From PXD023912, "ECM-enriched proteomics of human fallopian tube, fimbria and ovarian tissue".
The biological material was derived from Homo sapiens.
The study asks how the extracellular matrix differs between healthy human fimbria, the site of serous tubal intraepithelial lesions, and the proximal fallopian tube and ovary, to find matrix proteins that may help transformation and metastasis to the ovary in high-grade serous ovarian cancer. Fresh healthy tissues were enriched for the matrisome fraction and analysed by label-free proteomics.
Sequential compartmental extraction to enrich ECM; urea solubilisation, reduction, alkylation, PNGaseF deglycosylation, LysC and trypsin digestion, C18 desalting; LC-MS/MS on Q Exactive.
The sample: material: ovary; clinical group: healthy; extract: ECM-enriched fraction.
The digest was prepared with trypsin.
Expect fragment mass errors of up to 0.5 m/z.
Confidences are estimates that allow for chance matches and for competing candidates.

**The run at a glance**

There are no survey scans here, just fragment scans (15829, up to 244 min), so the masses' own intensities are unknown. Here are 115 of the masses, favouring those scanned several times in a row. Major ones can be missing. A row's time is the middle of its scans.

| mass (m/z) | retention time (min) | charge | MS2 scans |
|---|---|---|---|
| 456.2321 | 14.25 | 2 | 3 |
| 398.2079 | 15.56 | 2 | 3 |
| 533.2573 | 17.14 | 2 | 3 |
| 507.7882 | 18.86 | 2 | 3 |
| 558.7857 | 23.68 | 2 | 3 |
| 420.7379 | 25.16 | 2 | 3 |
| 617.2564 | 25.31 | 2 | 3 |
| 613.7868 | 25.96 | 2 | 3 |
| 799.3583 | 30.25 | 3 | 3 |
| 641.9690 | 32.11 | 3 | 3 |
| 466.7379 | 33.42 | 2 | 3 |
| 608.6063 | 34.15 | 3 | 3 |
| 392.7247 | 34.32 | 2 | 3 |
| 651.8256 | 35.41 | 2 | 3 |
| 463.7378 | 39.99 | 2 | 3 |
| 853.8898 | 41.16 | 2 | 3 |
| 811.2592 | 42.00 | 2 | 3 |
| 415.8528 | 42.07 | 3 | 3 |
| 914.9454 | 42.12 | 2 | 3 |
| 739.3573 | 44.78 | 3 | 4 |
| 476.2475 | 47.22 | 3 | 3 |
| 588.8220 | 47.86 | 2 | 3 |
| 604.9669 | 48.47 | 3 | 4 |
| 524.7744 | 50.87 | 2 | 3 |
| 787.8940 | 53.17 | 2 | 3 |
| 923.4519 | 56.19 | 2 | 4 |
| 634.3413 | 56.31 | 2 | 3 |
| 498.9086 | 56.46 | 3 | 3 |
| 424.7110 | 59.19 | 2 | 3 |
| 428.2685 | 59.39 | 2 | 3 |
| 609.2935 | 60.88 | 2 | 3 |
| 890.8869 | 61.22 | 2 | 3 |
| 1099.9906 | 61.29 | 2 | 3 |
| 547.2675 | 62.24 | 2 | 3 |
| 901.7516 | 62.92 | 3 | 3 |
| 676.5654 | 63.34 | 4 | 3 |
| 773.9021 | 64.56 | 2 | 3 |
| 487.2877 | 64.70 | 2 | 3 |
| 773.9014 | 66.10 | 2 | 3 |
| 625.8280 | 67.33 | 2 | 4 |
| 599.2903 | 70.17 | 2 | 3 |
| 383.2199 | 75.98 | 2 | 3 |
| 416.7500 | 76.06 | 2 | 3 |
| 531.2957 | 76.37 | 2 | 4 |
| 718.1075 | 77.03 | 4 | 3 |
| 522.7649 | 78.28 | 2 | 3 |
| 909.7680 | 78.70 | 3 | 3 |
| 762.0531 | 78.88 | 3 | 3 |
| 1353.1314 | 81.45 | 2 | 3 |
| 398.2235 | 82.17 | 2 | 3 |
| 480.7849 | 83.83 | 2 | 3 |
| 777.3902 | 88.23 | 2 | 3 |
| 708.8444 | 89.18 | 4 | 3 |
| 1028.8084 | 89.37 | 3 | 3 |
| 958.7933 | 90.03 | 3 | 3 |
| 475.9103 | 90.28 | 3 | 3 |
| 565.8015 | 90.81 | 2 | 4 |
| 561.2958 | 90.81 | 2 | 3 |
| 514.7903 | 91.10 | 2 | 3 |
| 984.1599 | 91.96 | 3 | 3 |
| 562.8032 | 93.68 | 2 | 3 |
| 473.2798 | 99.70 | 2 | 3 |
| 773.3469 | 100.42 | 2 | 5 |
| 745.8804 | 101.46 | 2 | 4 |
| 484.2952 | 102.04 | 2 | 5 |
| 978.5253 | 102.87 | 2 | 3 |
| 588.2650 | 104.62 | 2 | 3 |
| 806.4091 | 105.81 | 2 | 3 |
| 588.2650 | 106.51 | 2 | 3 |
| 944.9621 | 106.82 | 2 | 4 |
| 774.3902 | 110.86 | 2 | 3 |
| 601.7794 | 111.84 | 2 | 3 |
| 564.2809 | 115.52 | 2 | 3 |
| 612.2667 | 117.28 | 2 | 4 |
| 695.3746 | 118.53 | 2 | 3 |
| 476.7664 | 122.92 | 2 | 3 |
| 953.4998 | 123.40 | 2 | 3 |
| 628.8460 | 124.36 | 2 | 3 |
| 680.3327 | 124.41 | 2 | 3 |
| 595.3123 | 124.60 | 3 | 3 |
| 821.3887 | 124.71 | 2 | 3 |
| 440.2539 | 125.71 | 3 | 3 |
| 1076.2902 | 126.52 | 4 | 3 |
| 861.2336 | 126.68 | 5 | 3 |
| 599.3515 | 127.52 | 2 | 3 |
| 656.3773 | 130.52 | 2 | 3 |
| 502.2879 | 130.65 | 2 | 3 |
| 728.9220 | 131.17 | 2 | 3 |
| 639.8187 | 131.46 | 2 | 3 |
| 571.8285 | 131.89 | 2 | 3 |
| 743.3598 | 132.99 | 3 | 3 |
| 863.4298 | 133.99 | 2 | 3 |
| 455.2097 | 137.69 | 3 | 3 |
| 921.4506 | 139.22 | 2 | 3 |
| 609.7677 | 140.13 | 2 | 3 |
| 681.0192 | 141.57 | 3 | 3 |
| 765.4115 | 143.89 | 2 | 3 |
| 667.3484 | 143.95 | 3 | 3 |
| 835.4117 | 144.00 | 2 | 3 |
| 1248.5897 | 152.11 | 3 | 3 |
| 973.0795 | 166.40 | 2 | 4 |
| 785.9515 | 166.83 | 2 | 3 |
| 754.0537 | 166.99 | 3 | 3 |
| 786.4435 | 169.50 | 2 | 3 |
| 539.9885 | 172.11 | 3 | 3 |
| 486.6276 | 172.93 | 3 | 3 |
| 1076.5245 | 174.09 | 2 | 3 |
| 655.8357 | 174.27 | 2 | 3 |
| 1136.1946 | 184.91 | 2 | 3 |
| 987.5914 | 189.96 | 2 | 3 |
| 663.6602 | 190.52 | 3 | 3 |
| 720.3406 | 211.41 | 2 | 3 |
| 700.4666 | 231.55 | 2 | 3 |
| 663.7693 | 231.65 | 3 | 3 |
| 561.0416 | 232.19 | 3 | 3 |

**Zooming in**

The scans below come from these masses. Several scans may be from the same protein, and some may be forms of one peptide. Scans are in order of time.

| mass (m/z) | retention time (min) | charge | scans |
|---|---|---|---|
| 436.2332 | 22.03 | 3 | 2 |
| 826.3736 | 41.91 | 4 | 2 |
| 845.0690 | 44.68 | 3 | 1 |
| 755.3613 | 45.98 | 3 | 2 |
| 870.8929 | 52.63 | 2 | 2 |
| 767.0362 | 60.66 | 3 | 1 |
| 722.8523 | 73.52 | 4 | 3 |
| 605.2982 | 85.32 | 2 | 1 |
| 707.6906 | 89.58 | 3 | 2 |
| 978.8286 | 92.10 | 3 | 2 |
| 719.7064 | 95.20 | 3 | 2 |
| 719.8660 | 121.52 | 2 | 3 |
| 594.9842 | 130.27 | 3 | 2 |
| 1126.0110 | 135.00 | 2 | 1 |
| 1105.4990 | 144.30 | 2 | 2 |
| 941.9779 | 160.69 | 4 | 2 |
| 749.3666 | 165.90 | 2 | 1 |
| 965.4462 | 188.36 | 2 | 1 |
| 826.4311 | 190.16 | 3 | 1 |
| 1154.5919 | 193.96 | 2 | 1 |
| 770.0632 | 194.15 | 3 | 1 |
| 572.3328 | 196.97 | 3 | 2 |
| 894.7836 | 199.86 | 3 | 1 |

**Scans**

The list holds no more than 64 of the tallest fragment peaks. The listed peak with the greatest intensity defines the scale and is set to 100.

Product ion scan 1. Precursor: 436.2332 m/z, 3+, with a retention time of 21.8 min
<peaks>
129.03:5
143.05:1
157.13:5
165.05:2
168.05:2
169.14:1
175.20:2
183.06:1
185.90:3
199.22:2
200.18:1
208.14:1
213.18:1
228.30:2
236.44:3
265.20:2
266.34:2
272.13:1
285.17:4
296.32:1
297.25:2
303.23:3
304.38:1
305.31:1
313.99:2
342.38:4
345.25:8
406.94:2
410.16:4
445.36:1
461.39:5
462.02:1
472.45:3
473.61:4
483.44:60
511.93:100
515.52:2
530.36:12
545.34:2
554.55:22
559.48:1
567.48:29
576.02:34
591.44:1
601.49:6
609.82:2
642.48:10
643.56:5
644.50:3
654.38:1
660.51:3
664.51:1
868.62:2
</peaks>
Peak identities:
175.20 y1 +R
345.25 y3 +P[Oxidation]G
530.36 y5 +GK
601.49 y6 +A
483.44 y10^2
511.93 y11^2 +G
576.02 y12^2 +Q
285.17 b3 +GVQ
342.38 b4 +G
Possible peptides:
  GVQGPP[Oxidation]GPAGKP[Oxidation]GR (favoured)

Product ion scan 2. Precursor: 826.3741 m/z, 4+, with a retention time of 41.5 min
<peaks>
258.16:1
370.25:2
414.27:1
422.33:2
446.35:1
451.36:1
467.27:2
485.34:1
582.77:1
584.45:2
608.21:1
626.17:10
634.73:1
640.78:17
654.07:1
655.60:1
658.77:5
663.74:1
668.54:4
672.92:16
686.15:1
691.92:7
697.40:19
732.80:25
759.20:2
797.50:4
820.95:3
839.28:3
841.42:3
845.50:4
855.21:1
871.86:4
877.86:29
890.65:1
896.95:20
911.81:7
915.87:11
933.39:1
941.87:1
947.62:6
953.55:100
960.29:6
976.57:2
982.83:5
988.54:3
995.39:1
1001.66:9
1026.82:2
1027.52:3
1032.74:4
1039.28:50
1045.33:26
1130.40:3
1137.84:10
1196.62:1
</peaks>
Peak identities:
626.17 y13^2
960.29 y20^2
640.78 y20^3
988.54 y21^2 +G
1045.33 y22^2 +P[Oxidation]
697.40 y22^3
1137.84 y24^2 +GK
877.86 y28^3
915.87 y30^3 +GG
1039.28 y34^3
953.55 b22-18^2 or y31^3
Possible peptides:
  GMP[Oxidation]GSP[Oxidation]GGPGSDGKP[Oxidation]GPP[Oxidation]GSQGESGRPGP[Oxidation]P[Oxidation]GPSGPR (outside chance)
  GM[Oxidation]PGSP[Oxidation]GGPGSDGKP[Oxidation]GPP[Oxidation]GSQGESGRP[Oxidation]GPP[Oxidation]GPSGPR (outside chance)

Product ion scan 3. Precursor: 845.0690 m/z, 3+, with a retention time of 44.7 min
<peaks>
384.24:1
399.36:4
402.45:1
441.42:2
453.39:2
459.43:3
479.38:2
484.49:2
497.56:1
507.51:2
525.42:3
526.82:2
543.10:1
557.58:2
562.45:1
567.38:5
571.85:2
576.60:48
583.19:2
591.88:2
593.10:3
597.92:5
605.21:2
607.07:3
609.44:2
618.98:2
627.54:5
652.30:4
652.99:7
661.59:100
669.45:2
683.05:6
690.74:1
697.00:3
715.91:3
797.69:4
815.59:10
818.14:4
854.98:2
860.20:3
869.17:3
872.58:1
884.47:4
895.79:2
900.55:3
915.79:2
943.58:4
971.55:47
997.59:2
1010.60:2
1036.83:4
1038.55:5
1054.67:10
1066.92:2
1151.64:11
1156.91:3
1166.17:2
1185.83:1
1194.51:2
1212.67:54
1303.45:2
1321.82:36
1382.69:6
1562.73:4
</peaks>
Peak identities:
459.43 y5
627.54 y7 +PA
399.36 y9^2 +P[Oxidation]G
884.47 y10 +S
1054.67 y12 +P[Oxidation]G
1151.64 y13 +P
576.60 y13^2
1321.82 y15 +P[Oxidation]G
661.59 y15^2
697.00 y16^2 +A
1562.73 y18 +P[Oxidation]G
895.79 y21^2 +VGA
900.55 b10
971.55 b11 +A
1212.67 b14 +P[Oxidation]GA
607.07 b14^2
1382.69 b16 +P[Oxidation]G
869.17 b20^2
1066.92 b25^2
609.44 y7-18
597.92 b14-18^2
683.05 b16-18^2
815.59 a9
943.58 a11
Possible peptides:
  GDRGETGAVGAP[Oxidation]GAP[Oxidation]GPP[Oxidation]GSP[Oxidation]GPAGPTGK (favoured)
  GDRGETGAVGAP[Oxidation]GAP[Oxidation]GP[Oxidation]PGSP[Oxidation]GPAGPTGK (outside chance)

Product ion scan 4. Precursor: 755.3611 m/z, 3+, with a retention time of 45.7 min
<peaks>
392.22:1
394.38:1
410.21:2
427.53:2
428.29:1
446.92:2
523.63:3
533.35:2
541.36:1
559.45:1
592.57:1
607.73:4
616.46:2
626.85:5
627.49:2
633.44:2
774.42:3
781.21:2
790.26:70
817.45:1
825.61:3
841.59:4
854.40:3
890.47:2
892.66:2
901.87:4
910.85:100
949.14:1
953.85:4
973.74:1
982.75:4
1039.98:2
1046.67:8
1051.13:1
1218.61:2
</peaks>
Peak identities:
892.66 y10
446.92 y10^2
1046.67 y12 +PG
790.26 y18^2
825.61 y19^2 +A
854.40 y20^2 +G
910.85 y21^2 +P[Oxidation]
953.85 y22^2 +S
982.75 y23^2 +G
1039.98 y24^2 +N
1218.61 b14
Possible peptides:
  GENGSP[Oxidation]GAPGAP[Oxidation]GHPGPP[Oxidation]GPVGPAGK (outside chance)
  GENGSP[Oxidation]GAP[Oxidation]GAPGHPGPP[Oxidation]GPVGPAGK (outside chance)

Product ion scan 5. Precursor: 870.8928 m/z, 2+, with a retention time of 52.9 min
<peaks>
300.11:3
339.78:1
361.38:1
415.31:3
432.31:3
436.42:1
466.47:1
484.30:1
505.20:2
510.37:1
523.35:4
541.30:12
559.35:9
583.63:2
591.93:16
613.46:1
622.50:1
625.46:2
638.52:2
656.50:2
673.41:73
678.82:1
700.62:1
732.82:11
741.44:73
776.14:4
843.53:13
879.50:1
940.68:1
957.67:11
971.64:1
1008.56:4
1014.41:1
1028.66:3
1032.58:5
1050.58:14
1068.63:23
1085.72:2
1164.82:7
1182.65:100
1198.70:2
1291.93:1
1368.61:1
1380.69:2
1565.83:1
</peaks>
Peak identities:
432.31 y4
673.41 y7 +P[Oxidation]GA
843.53 y9 +GL
957.67 y10 +N
1028.66 y11 +A
1085.72 y12 +G
1182.65 y13 +P
591.93 y13^2
741.44 y16^2 +P[Oxidation]GE
559.35 b6
1068.63 b12
1380.69 b16
415.31 y4-17
1164.82 y13-18
732.82 y16-18^2
776.14 y17-18^2
541.30 b6-18
1050.58 b12-18
Possible peptides:
  DGSP[Oxidation]GEPGANGLP[Oxidation]GAAGER (favoured)

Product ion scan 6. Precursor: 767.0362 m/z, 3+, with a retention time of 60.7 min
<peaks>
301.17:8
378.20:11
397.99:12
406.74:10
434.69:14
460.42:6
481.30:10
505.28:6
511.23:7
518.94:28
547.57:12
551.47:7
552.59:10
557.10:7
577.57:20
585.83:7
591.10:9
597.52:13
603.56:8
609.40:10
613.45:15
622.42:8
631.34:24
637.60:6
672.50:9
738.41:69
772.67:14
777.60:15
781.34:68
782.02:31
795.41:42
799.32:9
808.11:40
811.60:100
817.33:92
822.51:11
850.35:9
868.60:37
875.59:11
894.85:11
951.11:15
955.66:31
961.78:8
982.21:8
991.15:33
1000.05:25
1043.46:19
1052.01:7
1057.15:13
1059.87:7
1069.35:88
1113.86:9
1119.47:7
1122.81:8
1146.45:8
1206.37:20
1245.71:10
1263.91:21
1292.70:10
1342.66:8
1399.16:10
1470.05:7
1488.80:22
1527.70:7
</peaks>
Peak identities:
811.60 y8
868.60 y9 +G
518.94 y11^2 +PA
547.57 y12^2 +G
591.10 y13^2 +S
781.34 y18^2
817.33 y19^2 +A
1000.05 y23^2
1057.15 y25^2 +GG
301.17 b4
511.23 b6 +PP[Oxidation]
738.41 b9 +GVA
795.41 b10 +G
1119.47 b14
1263.91 b16 +SG
1488.80 b19 +PAG
772.67 y18-18^2
808.11 y19-18^2
991.15 y23-18^2
777.60 b10-18
551.47 b14-18^2
1245.71 b16-18
1342.66 b17-18
Possible peptides:
  GEGGPP[Oxidation]GVAGPP[Oxidation]GGSGPAGP[Oxidation]P[Oxidation]GPQGVK (outside chance)
  GEGGPP[Oxidation]GVAGPP[Oxidation]GGSGPAGPP[Oxidation]GP[Oxidation]QGVK (outside chance)

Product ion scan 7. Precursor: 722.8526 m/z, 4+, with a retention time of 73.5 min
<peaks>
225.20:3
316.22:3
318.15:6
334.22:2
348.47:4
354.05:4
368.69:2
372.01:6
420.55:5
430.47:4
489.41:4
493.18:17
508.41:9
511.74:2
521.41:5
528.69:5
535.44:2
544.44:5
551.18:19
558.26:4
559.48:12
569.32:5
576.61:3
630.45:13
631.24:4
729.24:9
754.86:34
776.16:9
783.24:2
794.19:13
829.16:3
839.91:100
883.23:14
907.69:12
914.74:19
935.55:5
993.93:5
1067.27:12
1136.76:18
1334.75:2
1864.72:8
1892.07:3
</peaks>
Peak identities: nothing assigned
Possible peptides: no confident match

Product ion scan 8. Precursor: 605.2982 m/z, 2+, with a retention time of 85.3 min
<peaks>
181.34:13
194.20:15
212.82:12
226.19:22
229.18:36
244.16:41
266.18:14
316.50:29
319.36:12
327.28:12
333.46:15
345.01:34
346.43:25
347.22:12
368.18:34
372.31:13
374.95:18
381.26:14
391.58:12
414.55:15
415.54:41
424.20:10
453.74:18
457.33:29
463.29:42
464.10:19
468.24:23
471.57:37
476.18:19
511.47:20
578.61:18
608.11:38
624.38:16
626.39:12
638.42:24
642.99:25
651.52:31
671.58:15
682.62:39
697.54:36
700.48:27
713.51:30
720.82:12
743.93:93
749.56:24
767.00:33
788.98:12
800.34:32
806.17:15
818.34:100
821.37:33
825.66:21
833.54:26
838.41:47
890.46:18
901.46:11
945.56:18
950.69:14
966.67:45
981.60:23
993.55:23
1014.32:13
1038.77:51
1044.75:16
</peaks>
Peak identities:
244.16 y2 +PK
372.31 y3 +Q
671.58 y6 +VEA
818.34 y7 +F
981.60 y8 +Y
1038.77 y9 +G
229.18 b2 +[Carbamyl]-QG
638.42 b5 +YFV
838.41 b7 +EA
966.67 b8 +Q
226.19 y2-18
Possible peptides:
  [Carbamyl]-QGYFVEAQPK (probable)

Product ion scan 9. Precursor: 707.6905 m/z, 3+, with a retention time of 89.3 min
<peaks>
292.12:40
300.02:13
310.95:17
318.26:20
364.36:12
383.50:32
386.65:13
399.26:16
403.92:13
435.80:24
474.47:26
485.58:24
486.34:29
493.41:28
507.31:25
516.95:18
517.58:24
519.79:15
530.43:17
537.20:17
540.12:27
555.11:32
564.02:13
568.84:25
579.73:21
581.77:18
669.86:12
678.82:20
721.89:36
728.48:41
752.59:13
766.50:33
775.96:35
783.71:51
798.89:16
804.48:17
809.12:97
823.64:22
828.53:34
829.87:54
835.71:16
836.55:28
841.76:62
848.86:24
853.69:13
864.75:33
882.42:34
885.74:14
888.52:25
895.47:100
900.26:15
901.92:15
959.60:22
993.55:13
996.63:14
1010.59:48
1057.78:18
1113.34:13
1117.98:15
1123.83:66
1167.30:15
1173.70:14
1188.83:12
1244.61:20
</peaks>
Peak identities: nothing assigned
Possible peptides: unknown

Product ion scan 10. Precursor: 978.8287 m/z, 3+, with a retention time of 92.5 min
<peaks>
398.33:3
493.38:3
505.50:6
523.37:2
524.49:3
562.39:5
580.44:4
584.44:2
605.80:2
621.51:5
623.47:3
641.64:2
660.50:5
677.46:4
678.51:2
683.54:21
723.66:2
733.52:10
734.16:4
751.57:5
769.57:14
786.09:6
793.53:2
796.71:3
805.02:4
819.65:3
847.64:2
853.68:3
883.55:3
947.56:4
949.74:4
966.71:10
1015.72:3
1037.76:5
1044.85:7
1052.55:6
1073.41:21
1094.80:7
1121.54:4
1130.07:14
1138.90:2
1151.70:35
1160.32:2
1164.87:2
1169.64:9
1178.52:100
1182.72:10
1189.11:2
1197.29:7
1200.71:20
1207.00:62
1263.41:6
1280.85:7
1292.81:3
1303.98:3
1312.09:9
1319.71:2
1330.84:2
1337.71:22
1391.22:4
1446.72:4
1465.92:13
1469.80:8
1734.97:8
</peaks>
Peak identities:
683.54 y7
796.71 y8 +L
853.68 y9 +G
966.71 y10 +P[Oxidation]
1037.76 y11 +A
1094.80 y12 +G
1151.70 y13 +G
1280.85 y14 +E
1337.71 y15 +G
1465.92 y16 +K
733.52 y16^2
1734.97 y19 +PGD
1044.85 y23^2
1073.41 y24^2 +G
1178.52 y26^2 +PP[Oxidation]
1207.00 y27^2 +G
1263.41 y28^2 +I
1312.09 y29^2 +P
523.37 b6
580.44 b7 +G
677.46 b8 +P
847.64 b10 +P[Oxidation]G
1015.72 b12 +PA
1200.71 b14 +GQ
1469.80 b17 +PGD
1303.98 b30^2
562.39 b7-18
1182.72 b14-18
883.55 b20-18^2
678.51 b8 13C
Possible peptides:
  GPTGPIGPP[Oxidation]GPAGQPGDKGEGGAP[Oxidation]GLP[Oxidation]GIAGPR (uncertain)
  GPTGPIGP[Oxidation]PGPAGQPGDKGEGGAP[Oxidation]GLP[Oxidation]GIAGPR (outside chance)
  GPTGPIGPP[Oxidation]GPAGQPGDKGEGGAP[Oxidation]GLPGIAGP[Oxidation]R (outside chance)

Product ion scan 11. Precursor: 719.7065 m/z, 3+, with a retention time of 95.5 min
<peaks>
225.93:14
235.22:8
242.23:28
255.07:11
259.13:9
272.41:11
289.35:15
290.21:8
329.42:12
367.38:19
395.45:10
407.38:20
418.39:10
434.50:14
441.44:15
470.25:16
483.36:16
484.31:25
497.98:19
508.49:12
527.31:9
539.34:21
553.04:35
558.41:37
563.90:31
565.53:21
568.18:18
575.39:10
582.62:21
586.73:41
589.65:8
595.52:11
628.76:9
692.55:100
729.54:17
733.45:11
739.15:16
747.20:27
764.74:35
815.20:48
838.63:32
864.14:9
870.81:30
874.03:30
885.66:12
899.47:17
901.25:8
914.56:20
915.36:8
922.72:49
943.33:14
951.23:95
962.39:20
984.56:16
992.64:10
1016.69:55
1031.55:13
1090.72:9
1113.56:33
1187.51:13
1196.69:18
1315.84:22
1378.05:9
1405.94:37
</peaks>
Peak identities:
272.41 y2 +PR
329.42 y3 +G
586.73 y6 +GIS
838.63 y18^2
874.03 y19^2 +A
922.72 y20^2 +P
951.23 y21^2 +G
539.34 b7
764.74 b10 +PAG
815.20 b19^2
563.90 b14-18^2 or y11^2
Possible peptides:
  GAQGPAGPAGPP[Oxidation]GLIGEQGISGPR (outside chance)

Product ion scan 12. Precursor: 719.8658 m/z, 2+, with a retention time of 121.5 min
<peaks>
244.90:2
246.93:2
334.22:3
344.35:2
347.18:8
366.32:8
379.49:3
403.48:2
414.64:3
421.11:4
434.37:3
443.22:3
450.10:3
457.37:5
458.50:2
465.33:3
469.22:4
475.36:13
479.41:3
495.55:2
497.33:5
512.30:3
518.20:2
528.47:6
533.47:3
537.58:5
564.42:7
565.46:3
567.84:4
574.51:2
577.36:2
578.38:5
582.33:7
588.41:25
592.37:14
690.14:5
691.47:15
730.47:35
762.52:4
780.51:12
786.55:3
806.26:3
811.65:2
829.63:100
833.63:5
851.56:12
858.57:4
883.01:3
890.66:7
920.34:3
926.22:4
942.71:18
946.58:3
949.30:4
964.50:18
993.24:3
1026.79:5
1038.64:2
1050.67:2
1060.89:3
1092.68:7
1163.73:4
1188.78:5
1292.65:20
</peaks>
Peak identities:
347.18 y3 +AEK
475.36 y4 +Q
588.41 y5 +I
730.47 y7 +AA
829.63 y8 +V
942.71 y9 +I
537.58 y10^2 +M
1188.78 y11 +D
366.32 b3 +YSD
497.33 b4 +M
780.51 b7 +IVA
851.56 b8 +A
964.50 b9 +I
1092.68 b10 +Q
1163.73 b11 +A
1292.65 b12 +E
457.37 y4-18
811.65 y8-18
479.41 b4-18
592.37 b5-18
691.47 b6-18
762.52 b7-18
946.58 b9-18
469.22 a4
582.33 a5
Possible peptides:
  YSDMIVAAIQAEK (secure)

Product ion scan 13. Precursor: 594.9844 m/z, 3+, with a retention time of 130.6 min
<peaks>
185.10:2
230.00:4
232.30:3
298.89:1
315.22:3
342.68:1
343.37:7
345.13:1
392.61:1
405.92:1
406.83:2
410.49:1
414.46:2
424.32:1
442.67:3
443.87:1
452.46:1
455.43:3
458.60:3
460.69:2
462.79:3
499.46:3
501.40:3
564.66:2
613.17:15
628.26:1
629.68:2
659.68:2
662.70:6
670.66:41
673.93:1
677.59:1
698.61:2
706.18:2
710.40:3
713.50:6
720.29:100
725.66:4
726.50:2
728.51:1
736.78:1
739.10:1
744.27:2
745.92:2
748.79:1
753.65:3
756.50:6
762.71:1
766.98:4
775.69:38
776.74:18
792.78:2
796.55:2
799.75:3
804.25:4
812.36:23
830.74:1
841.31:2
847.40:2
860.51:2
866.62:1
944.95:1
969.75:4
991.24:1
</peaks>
Peak identities:
232.30 y2 +GR
499.46 y5 +GPL
756.50 y7 +RT
969.75 y9 +RG
662.70 y13^2
812.36 b11
406.83 b11^2
670.66 b16^2
775.69 b18^2 +PL
804.25 b19^2 +G
501.40 a8
Possible peptides:
  GSGGAAGAPGERGRTGPLGR picked at isotope +2 (probable)

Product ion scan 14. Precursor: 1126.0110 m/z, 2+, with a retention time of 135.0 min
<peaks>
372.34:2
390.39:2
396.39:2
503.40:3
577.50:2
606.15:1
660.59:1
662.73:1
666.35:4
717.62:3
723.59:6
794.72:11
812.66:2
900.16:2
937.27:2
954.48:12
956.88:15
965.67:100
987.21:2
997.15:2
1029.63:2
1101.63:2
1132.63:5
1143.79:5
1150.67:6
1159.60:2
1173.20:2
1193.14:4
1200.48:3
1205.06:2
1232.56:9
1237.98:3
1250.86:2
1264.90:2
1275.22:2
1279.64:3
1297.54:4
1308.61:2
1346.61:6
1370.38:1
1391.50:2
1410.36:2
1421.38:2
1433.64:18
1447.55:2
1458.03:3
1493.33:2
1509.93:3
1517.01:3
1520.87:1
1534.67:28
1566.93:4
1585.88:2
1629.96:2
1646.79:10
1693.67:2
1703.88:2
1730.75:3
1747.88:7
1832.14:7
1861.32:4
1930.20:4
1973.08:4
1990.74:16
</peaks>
Peak identities:
503.40 y5
666.35 y6 +Y
723.59 y7 +G
794.72 y8 +A
954.48 y9 +C[Carbamidomethyl]
1232.56 y11 +MF
1346.61 y12 +N
1433.64 y13 +S
1534.67 y14 +T
965.67 y18^2
1150.67 b11
1297.54 b12 +F
1585.88 b15 +C[Carbamidomethyl]AG
1990.74 b18 +YLE
1629.96 y15-18
1132.63 b11-18
1279.64 b12-18
1730.75 b16-18
1973.08 b18-18
956.88 y18-18^2 or y18-17^2
Possible peptides:
  SAYPGQITSNMFC[Carbamidomethyl]AGYLEGGK (secure)

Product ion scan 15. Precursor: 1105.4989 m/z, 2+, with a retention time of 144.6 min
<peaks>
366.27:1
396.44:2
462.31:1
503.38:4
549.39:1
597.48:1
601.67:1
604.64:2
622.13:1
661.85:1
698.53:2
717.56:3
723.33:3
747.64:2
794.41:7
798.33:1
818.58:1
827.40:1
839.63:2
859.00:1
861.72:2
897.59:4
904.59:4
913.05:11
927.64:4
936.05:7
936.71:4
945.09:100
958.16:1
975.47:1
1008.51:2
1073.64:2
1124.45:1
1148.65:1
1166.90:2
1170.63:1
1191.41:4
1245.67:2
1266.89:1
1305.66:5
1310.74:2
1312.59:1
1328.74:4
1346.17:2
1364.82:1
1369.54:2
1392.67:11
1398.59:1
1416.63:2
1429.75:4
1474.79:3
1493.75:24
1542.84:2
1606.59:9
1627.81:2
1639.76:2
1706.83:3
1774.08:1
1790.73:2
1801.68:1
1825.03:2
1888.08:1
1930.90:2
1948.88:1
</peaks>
Relative to scan 14, the neutral mass is about 41.02 Da lighter. Shared peaks include that scan's y5, y7 and y8. Moved by the same mass, divided by the ion's charge: scan 14's y11 to 1191.41, y12 to 1305.66, y13 to 1392.67, y14 to 1493.75, y18^2 to 945.09.
Peak identities:
503.38 y5
723.33 y7 +GY
794.41 y8 +A
897.59 y9 +C
1191.41 y11 +M[Oxidation]F
1305.66 y12 +N
1392.67 y13 +S
1493.75 y14 +T
1606.59 y15 +I
945.09 y18^2 +PGQ
717.56 b7
936.05 y18-18^2
Possible peptides:
  SAYPGQITSNM[Oxidation]FCAGYLEGGK (secure)

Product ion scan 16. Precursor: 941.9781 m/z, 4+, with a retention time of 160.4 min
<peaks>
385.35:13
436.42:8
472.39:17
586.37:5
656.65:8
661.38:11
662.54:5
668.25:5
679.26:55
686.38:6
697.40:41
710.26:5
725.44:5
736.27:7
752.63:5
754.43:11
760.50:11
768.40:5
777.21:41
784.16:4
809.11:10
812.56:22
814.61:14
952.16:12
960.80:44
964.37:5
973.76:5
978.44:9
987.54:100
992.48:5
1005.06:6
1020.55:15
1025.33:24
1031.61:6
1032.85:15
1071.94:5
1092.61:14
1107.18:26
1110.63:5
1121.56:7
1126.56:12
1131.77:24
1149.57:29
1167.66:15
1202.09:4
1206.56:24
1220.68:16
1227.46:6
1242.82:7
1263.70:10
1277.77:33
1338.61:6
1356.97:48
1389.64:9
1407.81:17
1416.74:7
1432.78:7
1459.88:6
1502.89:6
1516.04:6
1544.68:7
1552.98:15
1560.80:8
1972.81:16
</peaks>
Peak identities:
385.35 y3 +LPR
472.39 y4 +S
656.65 y6 +AL
814.61 y8 +SA
1032.85 y10 +AF
1131.77 y11 +V
1356.97 y13 +PQ
679.26 y13^2
1552.98 y15 +PV
777.21 y15^2
812.56 y16^2 +A
960.80 y20^2
1025.33 y21^2 +E
697.40 b7
754.43 b8 +G
1432.78 b15
1560.80 b16 +Q
987.54 b21^2
1107.18 b24^2 +PAA
1242.82 y12-17
978.44 b21-18^2
Possible peptides:
  DGQEGPIGPP[Oxidation]GPQGEQGVEGAPAAPVPQVAFSAALSLPR (outside chance)

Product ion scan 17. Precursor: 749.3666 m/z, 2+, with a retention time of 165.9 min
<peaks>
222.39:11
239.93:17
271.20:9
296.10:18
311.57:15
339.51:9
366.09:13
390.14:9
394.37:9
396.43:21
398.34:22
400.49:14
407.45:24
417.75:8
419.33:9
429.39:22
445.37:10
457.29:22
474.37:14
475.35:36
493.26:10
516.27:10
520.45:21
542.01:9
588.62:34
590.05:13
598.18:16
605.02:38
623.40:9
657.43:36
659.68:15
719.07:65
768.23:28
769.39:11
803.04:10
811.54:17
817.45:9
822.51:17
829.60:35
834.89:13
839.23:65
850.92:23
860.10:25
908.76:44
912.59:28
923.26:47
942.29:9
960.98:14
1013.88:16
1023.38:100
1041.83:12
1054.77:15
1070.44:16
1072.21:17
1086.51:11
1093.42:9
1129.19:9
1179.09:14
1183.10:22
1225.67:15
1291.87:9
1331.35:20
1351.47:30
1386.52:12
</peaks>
Against scan 12, the neutral mass is about 59.00 Da heavier. Recurring here: scan 12's y4, y8 and y9. Shifted by that mass: scan 12's b7 to 839.23, b9 to 1023.38, b12 to 1351.47.
Peak identities:
475.35 y4
829.60 y8
942.29 y9 +I
768.23 b6
839.23 b7 +A
1023.38 b9 +AI
1351.47 b12 +QAE
769.39 b6 13C
Possible peptides:
  [Carbamyl]-YSDM[Oxidation]IVAAIQAEK (probable)

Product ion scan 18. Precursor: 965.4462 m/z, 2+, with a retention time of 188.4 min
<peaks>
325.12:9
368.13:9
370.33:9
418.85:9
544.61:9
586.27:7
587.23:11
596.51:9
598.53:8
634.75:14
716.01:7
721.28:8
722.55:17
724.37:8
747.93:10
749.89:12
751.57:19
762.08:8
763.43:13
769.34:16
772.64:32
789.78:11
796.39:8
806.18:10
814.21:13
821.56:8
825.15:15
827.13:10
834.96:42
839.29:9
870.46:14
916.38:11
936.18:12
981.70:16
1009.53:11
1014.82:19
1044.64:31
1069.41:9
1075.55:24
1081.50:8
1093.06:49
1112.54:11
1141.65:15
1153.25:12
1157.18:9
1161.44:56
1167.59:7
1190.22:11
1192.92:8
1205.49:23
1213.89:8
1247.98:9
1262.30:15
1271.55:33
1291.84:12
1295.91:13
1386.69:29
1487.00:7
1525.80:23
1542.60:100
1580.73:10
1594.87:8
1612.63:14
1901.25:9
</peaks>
Peak identities:
544.61 y6
772.64 y8 +LD
1014.82 y10 +QN
1161.44 y11 +F
769.34 b6
916.38 b7 +F
1044.64 b8 +Q
1271.55 b10 +NL
1386.69 b11 +D
1542.60 b13 +GV
370.33 y4-18
1141.65 b9-17
1525.80 b13-17
Possible peptides:
  IYDDDFFQNLDGVANAL (probable)

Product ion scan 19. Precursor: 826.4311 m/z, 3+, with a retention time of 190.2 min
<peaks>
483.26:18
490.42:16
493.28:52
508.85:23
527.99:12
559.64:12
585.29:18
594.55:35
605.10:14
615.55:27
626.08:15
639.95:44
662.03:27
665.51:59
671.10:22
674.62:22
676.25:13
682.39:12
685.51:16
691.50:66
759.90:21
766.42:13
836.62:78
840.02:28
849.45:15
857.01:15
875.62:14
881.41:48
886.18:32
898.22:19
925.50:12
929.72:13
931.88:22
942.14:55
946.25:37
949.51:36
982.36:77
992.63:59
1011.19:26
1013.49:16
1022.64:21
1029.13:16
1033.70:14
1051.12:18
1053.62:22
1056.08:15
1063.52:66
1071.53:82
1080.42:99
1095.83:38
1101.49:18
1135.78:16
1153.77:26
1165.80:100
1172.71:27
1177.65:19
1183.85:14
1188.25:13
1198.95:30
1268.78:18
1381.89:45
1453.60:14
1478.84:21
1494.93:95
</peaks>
Peak identities:
493.28 y4
594.55 y5 +T
665.51 y6 +A
881.41 y8 +TN[Deamidated]
982.36 y9 +T
1095.83 y10 +I
605.10 y11^2 +L
1080.42 y21^2
1153.77 y22^2 +F
585.29 b6
925.50 b9 +LNL
1268.78 b13
1381.89 b14 +L
691.50 b14^2
1494.93 b15 +I
849.45 b17^2 +TT
942.14 b19^2 +N[Deamidated]A
992.63 b20^2 +T
1101.49 b22^2 +C[Carbamidomethyl]G
1165.80 b23^2 +E
626.08 b13-18^2
840.02 b17-18^2
Possible peptides:
  GLFPAVLNLASNALITTN[Deamidated]ATC[Carbamidomethyl]GEK picked at isotope +1 (uncertain)

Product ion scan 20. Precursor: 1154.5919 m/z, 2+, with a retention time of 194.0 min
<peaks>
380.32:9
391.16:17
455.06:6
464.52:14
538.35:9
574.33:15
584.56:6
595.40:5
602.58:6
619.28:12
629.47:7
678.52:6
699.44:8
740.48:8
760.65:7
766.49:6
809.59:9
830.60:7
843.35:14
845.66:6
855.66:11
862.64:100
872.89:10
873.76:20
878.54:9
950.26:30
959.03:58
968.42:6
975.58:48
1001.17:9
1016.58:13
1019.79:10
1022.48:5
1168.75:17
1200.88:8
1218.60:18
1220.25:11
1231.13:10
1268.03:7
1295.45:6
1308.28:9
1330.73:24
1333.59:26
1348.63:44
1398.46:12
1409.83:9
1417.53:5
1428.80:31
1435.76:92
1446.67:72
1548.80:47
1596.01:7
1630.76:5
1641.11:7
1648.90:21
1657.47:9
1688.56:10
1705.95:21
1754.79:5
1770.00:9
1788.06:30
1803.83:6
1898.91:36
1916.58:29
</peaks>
Peak identities:
391.16 y3 +FPK
538.35 y4 +F
862.64 y7 +PNL
975.58 y8 +L
1348.63 y11 +EED
1435.76 y12 +S
1548.80 y13 +I
959.03 y17^2
1016.58 y18^2 +D
1218.60 b11
1333.59 b12 +D
1446.67 b13 +L
1330.73 y11-18
574.33 a5
Possible peptides:
  IYDPLGTISEEDLPNLFFPK (secure)

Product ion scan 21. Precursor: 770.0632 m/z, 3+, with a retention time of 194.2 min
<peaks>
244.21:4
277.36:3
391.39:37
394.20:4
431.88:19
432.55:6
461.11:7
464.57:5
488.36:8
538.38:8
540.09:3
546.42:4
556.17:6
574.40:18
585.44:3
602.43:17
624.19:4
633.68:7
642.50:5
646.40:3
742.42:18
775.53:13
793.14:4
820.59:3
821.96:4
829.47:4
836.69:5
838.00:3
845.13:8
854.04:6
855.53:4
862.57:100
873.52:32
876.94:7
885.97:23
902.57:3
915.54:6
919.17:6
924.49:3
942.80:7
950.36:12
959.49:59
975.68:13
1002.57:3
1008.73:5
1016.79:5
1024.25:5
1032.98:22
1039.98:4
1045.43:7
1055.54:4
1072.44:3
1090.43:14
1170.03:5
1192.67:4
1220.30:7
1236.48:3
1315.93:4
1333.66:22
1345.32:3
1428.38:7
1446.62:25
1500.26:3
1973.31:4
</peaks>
Same neutral mass as scan 20, in a different charge state and at about the same time. Recurring here: scan 20's b12, b13, y3, y4, y7, y8 and y18^2.
Peak identities:
244.21 y2 +PK
391.39 y3 +F
538.38 y4 +F
862.57 y7 +PNL
431.88 y7^2
975.68 y8 +L
488.36 y8^2
854.04 y15^2
1016.79 y18^2 +DPL
277.36 b2 +IY
602.43 b5 +DPL
873.52 b8 +GTI
1333.66 b12
1446.62 b13 +L
829.47 b15^2 +PN
885.97 b16^2 +L
1032.98 b18^2 +FF
845.13 y15-18^2
742.42 b7-18
855.53 b8-18
820.59 b15-18^2
1024.25 b18-18^2
574.40 a5
950.36 y17-18^2 or b17-18^2
959.49 b17^2 or y17^2
Possible peptides:
  IYDPLGTISEEDLPNLFFPK (secure)

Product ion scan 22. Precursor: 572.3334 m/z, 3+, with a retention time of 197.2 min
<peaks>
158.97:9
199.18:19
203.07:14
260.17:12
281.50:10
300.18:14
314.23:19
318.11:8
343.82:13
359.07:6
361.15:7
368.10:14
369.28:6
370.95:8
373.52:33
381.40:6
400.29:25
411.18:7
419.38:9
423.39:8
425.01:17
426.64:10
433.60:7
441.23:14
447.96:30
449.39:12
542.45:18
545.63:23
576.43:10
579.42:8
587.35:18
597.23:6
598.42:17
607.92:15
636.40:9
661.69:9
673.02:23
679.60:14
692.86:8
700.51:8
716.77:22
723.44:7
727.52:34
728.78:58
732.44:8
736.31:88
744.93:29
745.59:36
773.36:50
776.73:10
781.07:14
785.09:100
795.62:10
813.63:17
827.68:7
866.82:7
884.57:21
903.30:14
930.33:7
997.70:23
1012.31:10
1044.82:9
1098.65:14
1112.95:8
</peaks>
Peak identities:
260.17 y2 +LK
373.52 y3 +I
773.36 y7
744.93 y14^2
314.23 b3 +ILS
700.51 b7
813.63 b8 +I
728.78 b14^2
785.09 b15^2 +L
542.45 y5-17
598.42 b12-18^2
199.18 a2
Possible peptides:
  ILSISADIETIGEILK (uncertain)

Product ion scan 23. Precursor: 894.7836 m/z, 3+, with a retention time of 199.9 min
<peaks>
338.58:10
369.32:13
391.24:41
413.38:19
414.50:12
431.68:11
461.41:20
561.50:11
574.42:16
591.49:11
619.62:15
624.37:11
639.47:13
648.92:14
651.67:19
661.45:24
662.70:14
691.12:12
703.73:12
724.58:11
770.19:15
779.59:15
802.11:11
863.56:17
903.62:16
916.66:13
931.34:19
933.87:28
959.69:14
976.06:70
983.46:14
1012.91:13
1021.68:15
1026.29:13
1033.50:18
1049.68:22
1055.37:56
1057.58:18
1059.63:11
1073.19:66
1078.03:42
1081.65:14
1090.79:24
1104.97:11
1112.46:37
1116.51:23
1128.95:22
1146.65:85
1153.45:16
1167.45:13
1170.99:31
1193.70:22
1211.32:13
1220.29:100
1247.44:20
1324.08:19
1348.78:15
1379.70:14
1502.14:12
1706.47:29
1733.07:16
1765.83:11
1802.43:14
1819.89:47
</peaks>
Relative to scan 21, this peptide measures about 374.16 Da heavier. Shared peaks include scan 21's y3. Shifted by that mass, divided by the ion's charge: scan 21's b8 to 1247.44 (b11 here), b16^2 to 1073.19 (b19^2 here), b18^2 to 1220.29 (b21^2 here).
Peak identities:
391.24 y3 +FPK
1090.79 y9
1348.78 y11 +EE
1819.89 y16
863.56 b7
1033.50 b9 +LG
1247.44 b11 +TI
624.37 b11^2
1073.19 b19^2
1146.65 b20^2 +F
1220.29 b21^2 +F
1116.51 b10-18
1211.32 b21-18^2
Possible peptides:
  ITC[Carbamidomethyl]IYDPLGTISEEDLPNLFFPK (probable)

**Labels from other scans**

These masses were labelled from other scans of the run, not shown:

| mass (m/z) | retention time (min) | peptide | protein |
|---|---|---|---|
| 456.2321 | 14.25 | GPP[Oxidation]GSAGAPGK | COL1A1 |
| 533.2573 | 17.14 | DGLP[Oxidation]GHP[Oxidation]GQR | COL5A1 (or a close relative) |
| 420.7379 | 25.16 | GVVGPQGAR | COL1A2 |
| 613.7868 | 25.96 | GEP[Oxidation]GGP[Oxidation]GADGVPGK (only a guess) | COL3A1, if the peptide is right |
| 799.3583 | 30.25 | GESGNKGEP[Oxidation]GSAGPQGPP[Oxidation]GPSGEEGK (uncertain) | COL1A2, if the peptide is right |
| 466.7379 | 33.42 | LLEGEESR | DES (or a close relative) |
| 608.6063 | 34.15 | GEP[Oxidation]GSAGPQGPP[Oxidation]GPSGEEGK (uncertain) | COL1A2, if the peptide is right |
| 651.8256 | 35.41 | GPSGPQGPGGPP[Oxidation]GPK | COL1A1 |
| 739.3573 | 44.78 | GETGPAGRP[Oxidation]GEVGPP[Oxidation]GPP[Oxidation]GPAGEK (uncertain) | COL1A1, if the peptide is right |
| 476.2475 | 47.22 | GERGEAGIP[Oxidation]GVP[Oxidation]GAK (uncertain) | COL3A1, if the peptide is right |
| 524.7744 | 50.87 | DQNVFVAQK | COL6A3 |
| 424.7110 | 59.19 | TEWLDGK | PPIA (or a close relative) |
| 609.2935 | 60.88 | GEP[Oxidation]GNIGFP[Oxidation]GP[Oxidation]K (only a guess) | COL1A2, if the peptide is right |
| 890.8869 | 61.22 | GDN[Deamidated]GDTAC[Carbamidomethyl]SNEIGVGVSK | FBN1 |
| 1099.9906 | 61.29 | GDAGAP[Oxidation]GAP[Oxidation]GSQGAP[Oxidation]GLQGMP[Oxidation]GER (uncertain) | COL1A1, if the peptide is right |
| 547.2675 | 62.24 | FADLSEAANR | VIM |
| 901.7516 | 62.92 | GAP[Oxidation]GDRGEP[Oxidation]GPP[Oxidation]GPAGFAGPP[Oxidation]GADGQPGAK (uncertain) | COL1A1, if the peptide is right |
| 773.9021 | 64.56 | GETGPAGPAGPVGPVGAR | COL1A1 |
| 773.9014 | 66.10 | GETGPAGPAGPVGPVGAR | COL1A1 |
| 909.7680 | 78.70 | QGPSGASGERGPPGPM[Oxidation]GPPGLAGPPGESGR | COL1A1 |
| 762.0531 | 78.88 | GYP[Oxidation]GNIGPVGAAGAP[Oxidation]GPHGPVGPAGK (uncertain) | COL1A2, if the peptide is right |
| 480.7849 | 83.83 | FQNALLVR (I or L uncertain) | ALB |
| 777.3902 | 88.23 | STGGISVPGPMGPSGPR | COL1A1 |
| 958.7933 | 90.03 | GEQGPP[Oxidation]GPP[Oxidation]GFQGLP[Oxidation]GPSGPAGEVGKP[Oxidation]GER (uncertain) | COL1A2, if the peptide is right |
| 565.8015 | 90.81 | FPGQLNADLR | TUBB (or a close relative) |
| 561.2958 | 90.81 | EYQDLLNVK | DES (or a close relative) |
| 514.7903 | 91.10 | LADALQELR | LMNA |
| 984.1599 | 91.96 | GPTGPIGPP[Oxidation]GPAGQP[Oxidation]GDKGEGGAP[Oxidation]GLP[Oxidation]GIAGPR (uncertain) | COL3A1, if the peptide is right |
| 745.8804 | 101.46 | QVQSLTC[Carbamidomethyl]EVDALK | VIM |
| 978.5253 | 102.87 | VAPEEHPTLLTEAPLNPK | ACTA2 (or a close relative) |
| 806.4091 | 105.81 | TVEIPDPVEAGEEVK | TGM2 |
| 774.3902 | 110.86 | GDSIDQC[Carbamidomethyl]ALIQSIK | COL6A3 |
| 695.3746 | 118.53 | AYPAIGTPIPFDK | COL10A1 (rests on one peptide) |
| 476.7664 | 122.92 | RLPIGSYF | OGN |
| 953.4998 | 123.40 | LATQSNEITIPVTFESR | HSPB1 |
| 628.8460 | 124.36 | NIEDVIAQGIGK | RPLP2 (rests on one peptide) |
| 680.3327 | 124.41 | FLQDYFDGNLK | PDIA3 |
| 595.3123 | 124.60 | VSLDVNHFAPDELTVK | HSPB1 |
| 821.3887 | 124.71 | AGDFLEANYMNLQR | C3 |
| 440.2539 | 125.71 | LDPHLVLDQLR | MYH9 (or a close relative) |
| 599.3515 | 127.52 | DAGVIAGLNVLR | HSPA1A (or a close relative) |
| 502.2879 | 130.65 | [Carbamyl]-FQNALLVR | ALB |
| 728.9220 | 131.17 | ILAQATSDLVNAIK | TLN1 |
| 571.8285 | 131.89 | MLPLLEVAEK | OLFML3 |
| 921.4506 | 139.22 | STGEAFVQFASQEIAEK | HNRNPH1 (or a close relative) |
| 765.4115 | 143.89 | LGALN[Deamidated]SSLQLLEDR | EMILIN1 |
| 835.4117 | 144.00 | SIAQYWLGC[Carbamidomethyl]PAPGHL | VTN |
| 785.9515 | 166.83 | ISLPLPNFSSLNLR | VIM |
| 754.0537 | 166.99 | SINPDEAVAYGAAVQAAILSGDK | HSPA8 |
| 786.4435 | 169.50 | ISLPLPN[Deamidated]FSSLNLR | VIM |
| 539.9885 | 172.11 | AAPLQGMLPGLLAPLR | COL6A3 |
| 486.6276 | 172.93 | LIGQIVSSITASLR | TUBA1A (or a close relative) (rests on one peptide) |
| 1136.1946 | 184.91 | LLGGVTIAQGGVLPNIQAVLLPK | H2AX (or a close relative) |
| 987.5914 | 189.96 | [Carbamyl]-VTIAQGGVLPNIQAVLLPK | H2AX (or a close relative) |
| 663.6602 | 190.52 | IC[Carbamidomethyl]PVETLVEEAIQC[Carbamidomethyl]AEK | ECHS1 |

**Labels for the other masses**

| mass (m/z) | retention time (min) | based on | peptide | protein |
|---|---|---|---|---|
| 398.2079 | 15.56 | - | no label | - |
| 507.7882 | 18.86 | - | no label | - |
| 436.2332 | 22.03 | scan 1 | GVQGPP[Oxidation]GPAGKP[Oxidation]GR (uncertain) | COL5A1, if the peptide is right |
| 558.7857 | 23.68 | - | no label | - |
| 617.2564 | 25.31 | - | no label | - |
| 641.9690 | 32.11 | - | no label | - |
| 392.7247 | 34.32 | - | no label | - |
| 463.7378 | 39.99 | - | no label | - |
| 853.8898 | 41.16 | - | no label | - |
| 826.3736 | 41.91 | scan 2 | GMP[Oxidation]GSP[Oxidation]GGPGSDGKP[Oxidation]GPP[Oxidation]GSQGESGRPGP[Oxidation]P[Oxidation]GPSGPR (only a guess) | COL3A1, if the peptide is right |
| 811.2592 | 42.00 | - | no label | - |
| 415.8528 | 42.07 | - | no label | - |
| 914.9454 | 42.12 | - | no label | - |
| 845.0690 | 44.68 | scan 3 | GDRGETGAVGAP[Oxidation]GAP[Oxidation]GPP[Oxidation]GSP[Oxidation]GPAGPTGK (uncertain) | COL2A1, if the peptide is right |
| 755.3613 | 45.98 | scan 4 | GENGSP[Oxidation]GAPGAP[Oxidation]GHPGPP[Oxidation]GPVGPAGK (only a guess) | COL3A1, if the peptide is right |
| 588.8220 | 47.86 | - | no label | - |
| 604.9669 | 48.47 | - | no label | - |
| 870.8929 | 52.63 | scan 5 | DGSP[Oxidation]GEPGANGLP[Oxidation]GAAGER (uncertain) | COL3A1, if the peptide is right |
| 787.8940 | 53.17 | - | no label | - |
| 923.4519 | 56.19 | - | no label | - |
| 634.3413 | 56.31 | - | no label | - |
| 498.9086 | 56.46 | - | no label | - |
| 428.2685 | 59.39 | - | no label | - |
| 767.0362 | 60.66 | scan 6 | GEGGPP[Oxidation]GVAGPP[Oxidation]GGSGPAGP[Oxidation]P[Oxidation]GPQGVK (only a guess) | COL3A1, if the peptide is right |
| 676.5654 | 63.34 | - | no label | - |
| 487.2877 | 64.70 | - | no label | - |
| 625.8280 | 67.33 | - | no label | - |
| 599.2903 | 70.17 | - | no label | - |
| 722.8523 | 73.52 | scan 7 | no label | - |
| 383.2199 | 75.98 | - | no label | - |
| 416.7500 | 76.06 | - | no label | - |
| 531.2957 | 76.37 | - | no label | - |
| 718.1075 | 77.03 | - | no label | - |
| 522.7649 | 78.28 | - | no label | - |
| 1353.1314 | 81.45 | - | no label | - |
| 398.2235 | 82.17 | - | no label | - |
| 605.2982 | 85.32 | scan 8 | [Carbamyl]-QGYFVEAQPK | APCS |
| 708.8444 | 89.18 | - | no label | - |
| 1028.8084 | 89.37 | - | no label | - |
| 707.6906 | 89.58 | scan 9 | no label | - |
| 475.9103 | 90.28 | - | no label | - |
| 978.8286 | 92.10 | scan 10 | GPTGPIGPP[Oxidation]GPAGQPGDKGEGGAP[Oxidation]GLP[Oxidation]GIAGPR (uncertain) | COL3A1, if the peptide is right |
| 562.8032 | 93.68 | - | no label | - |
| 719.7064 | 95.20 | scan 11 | GAQGPAGPAGPP[Oxidation]GLIGEQGISGPR (only a guess) | COL6A3, if the peptide is right |
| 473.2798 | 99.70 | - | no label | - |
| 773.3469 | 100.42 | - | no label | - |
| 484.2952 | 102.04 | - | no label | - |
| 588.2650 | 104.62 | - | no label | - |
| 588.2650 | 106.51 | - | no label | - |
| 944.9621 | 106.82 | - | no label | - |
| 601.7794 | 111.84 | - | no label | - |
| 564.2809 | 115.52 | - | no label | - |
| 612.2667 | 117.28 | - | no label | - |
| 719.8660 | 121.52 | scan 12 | YSDMIVAAIQAEK | H1-0 |
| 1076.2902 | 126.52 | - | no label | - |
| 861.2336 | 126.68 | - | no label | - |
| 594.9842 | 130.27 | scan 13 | GSGGAAGAPGERGRTGPLGR picked at isotope +2 | COL6A3 |
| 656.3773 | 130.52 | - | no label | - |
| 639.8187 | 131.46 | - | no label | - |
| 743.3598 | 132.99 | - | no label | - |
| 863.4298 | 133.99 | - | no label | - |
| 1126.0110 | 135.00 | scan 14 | SAYPGQITSNMFC[Carbamidomethyl]AGYLEGGK | PRSS1 of Bos taurus, a contaminant |
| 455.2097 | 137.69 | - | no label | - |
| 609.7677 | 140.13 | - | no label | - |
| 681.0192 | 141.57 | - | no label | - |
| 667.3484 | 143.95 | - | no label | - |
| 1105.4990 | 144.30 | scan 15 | SAYPGQITSNM[Oxidation]FCAGYLEGGK | PRSS1 of Bos taurus, a contaminant |
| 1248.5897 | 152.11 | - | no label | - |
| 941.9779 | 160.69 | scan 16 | DGQEGPIGPP[Oxidation]GPQGEQGVEGAPAAPVPQVAFSAALSLPR (only a guess) | EMILIN1, if the peptide is right |
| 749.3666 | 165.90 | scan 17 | [Carbamyl]-YSDM[Oxidation]IVAAIQAEK | H1-0 |
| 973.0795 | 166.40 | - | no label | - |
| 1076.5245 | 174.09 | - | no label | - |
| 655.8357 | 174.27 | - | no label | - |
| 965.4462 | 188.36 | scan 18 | IYDDDFFQNLDGVANAL | UBA1 |
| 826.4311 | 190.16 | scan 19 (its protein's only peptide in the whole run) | GLFPAVLNLASNALITTN[Deamidated]ATC[Carbamidomethyl]GEK picked at isotope +1 (only a guess) | LAMA2, if the peptide is right (rests on one peptide) |
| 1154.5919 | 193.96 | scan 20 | IYDPLGTISEEDLPNLFFPK | OLFML1 |
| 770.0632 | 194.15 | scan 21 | IYDPLGTISEEDLPNLFFPK | OLFML1 |
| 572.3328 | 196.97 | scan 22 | ILSISADIETIGEILK (only a guess) | HNRNPK, if the peptide is right |
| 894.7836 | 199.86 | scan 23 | ITC[Carbamidomethyl]IYDPLGTISEEDLPNLFFPK | OLFML1 |
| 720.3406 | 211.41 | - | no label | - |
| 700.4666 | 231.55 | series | probably an ethoxylated polymer, one of a series with steps of C2H4O | - |
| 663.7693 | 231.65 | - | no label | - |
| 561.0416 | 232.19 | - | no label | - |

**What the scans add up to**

- Scans 20, 21 and 23: 2 peptides of Olfactomedin-like protein 1 (OLFML1, Q6UWY5). These scans cover residues 341-363 of its 402 residues.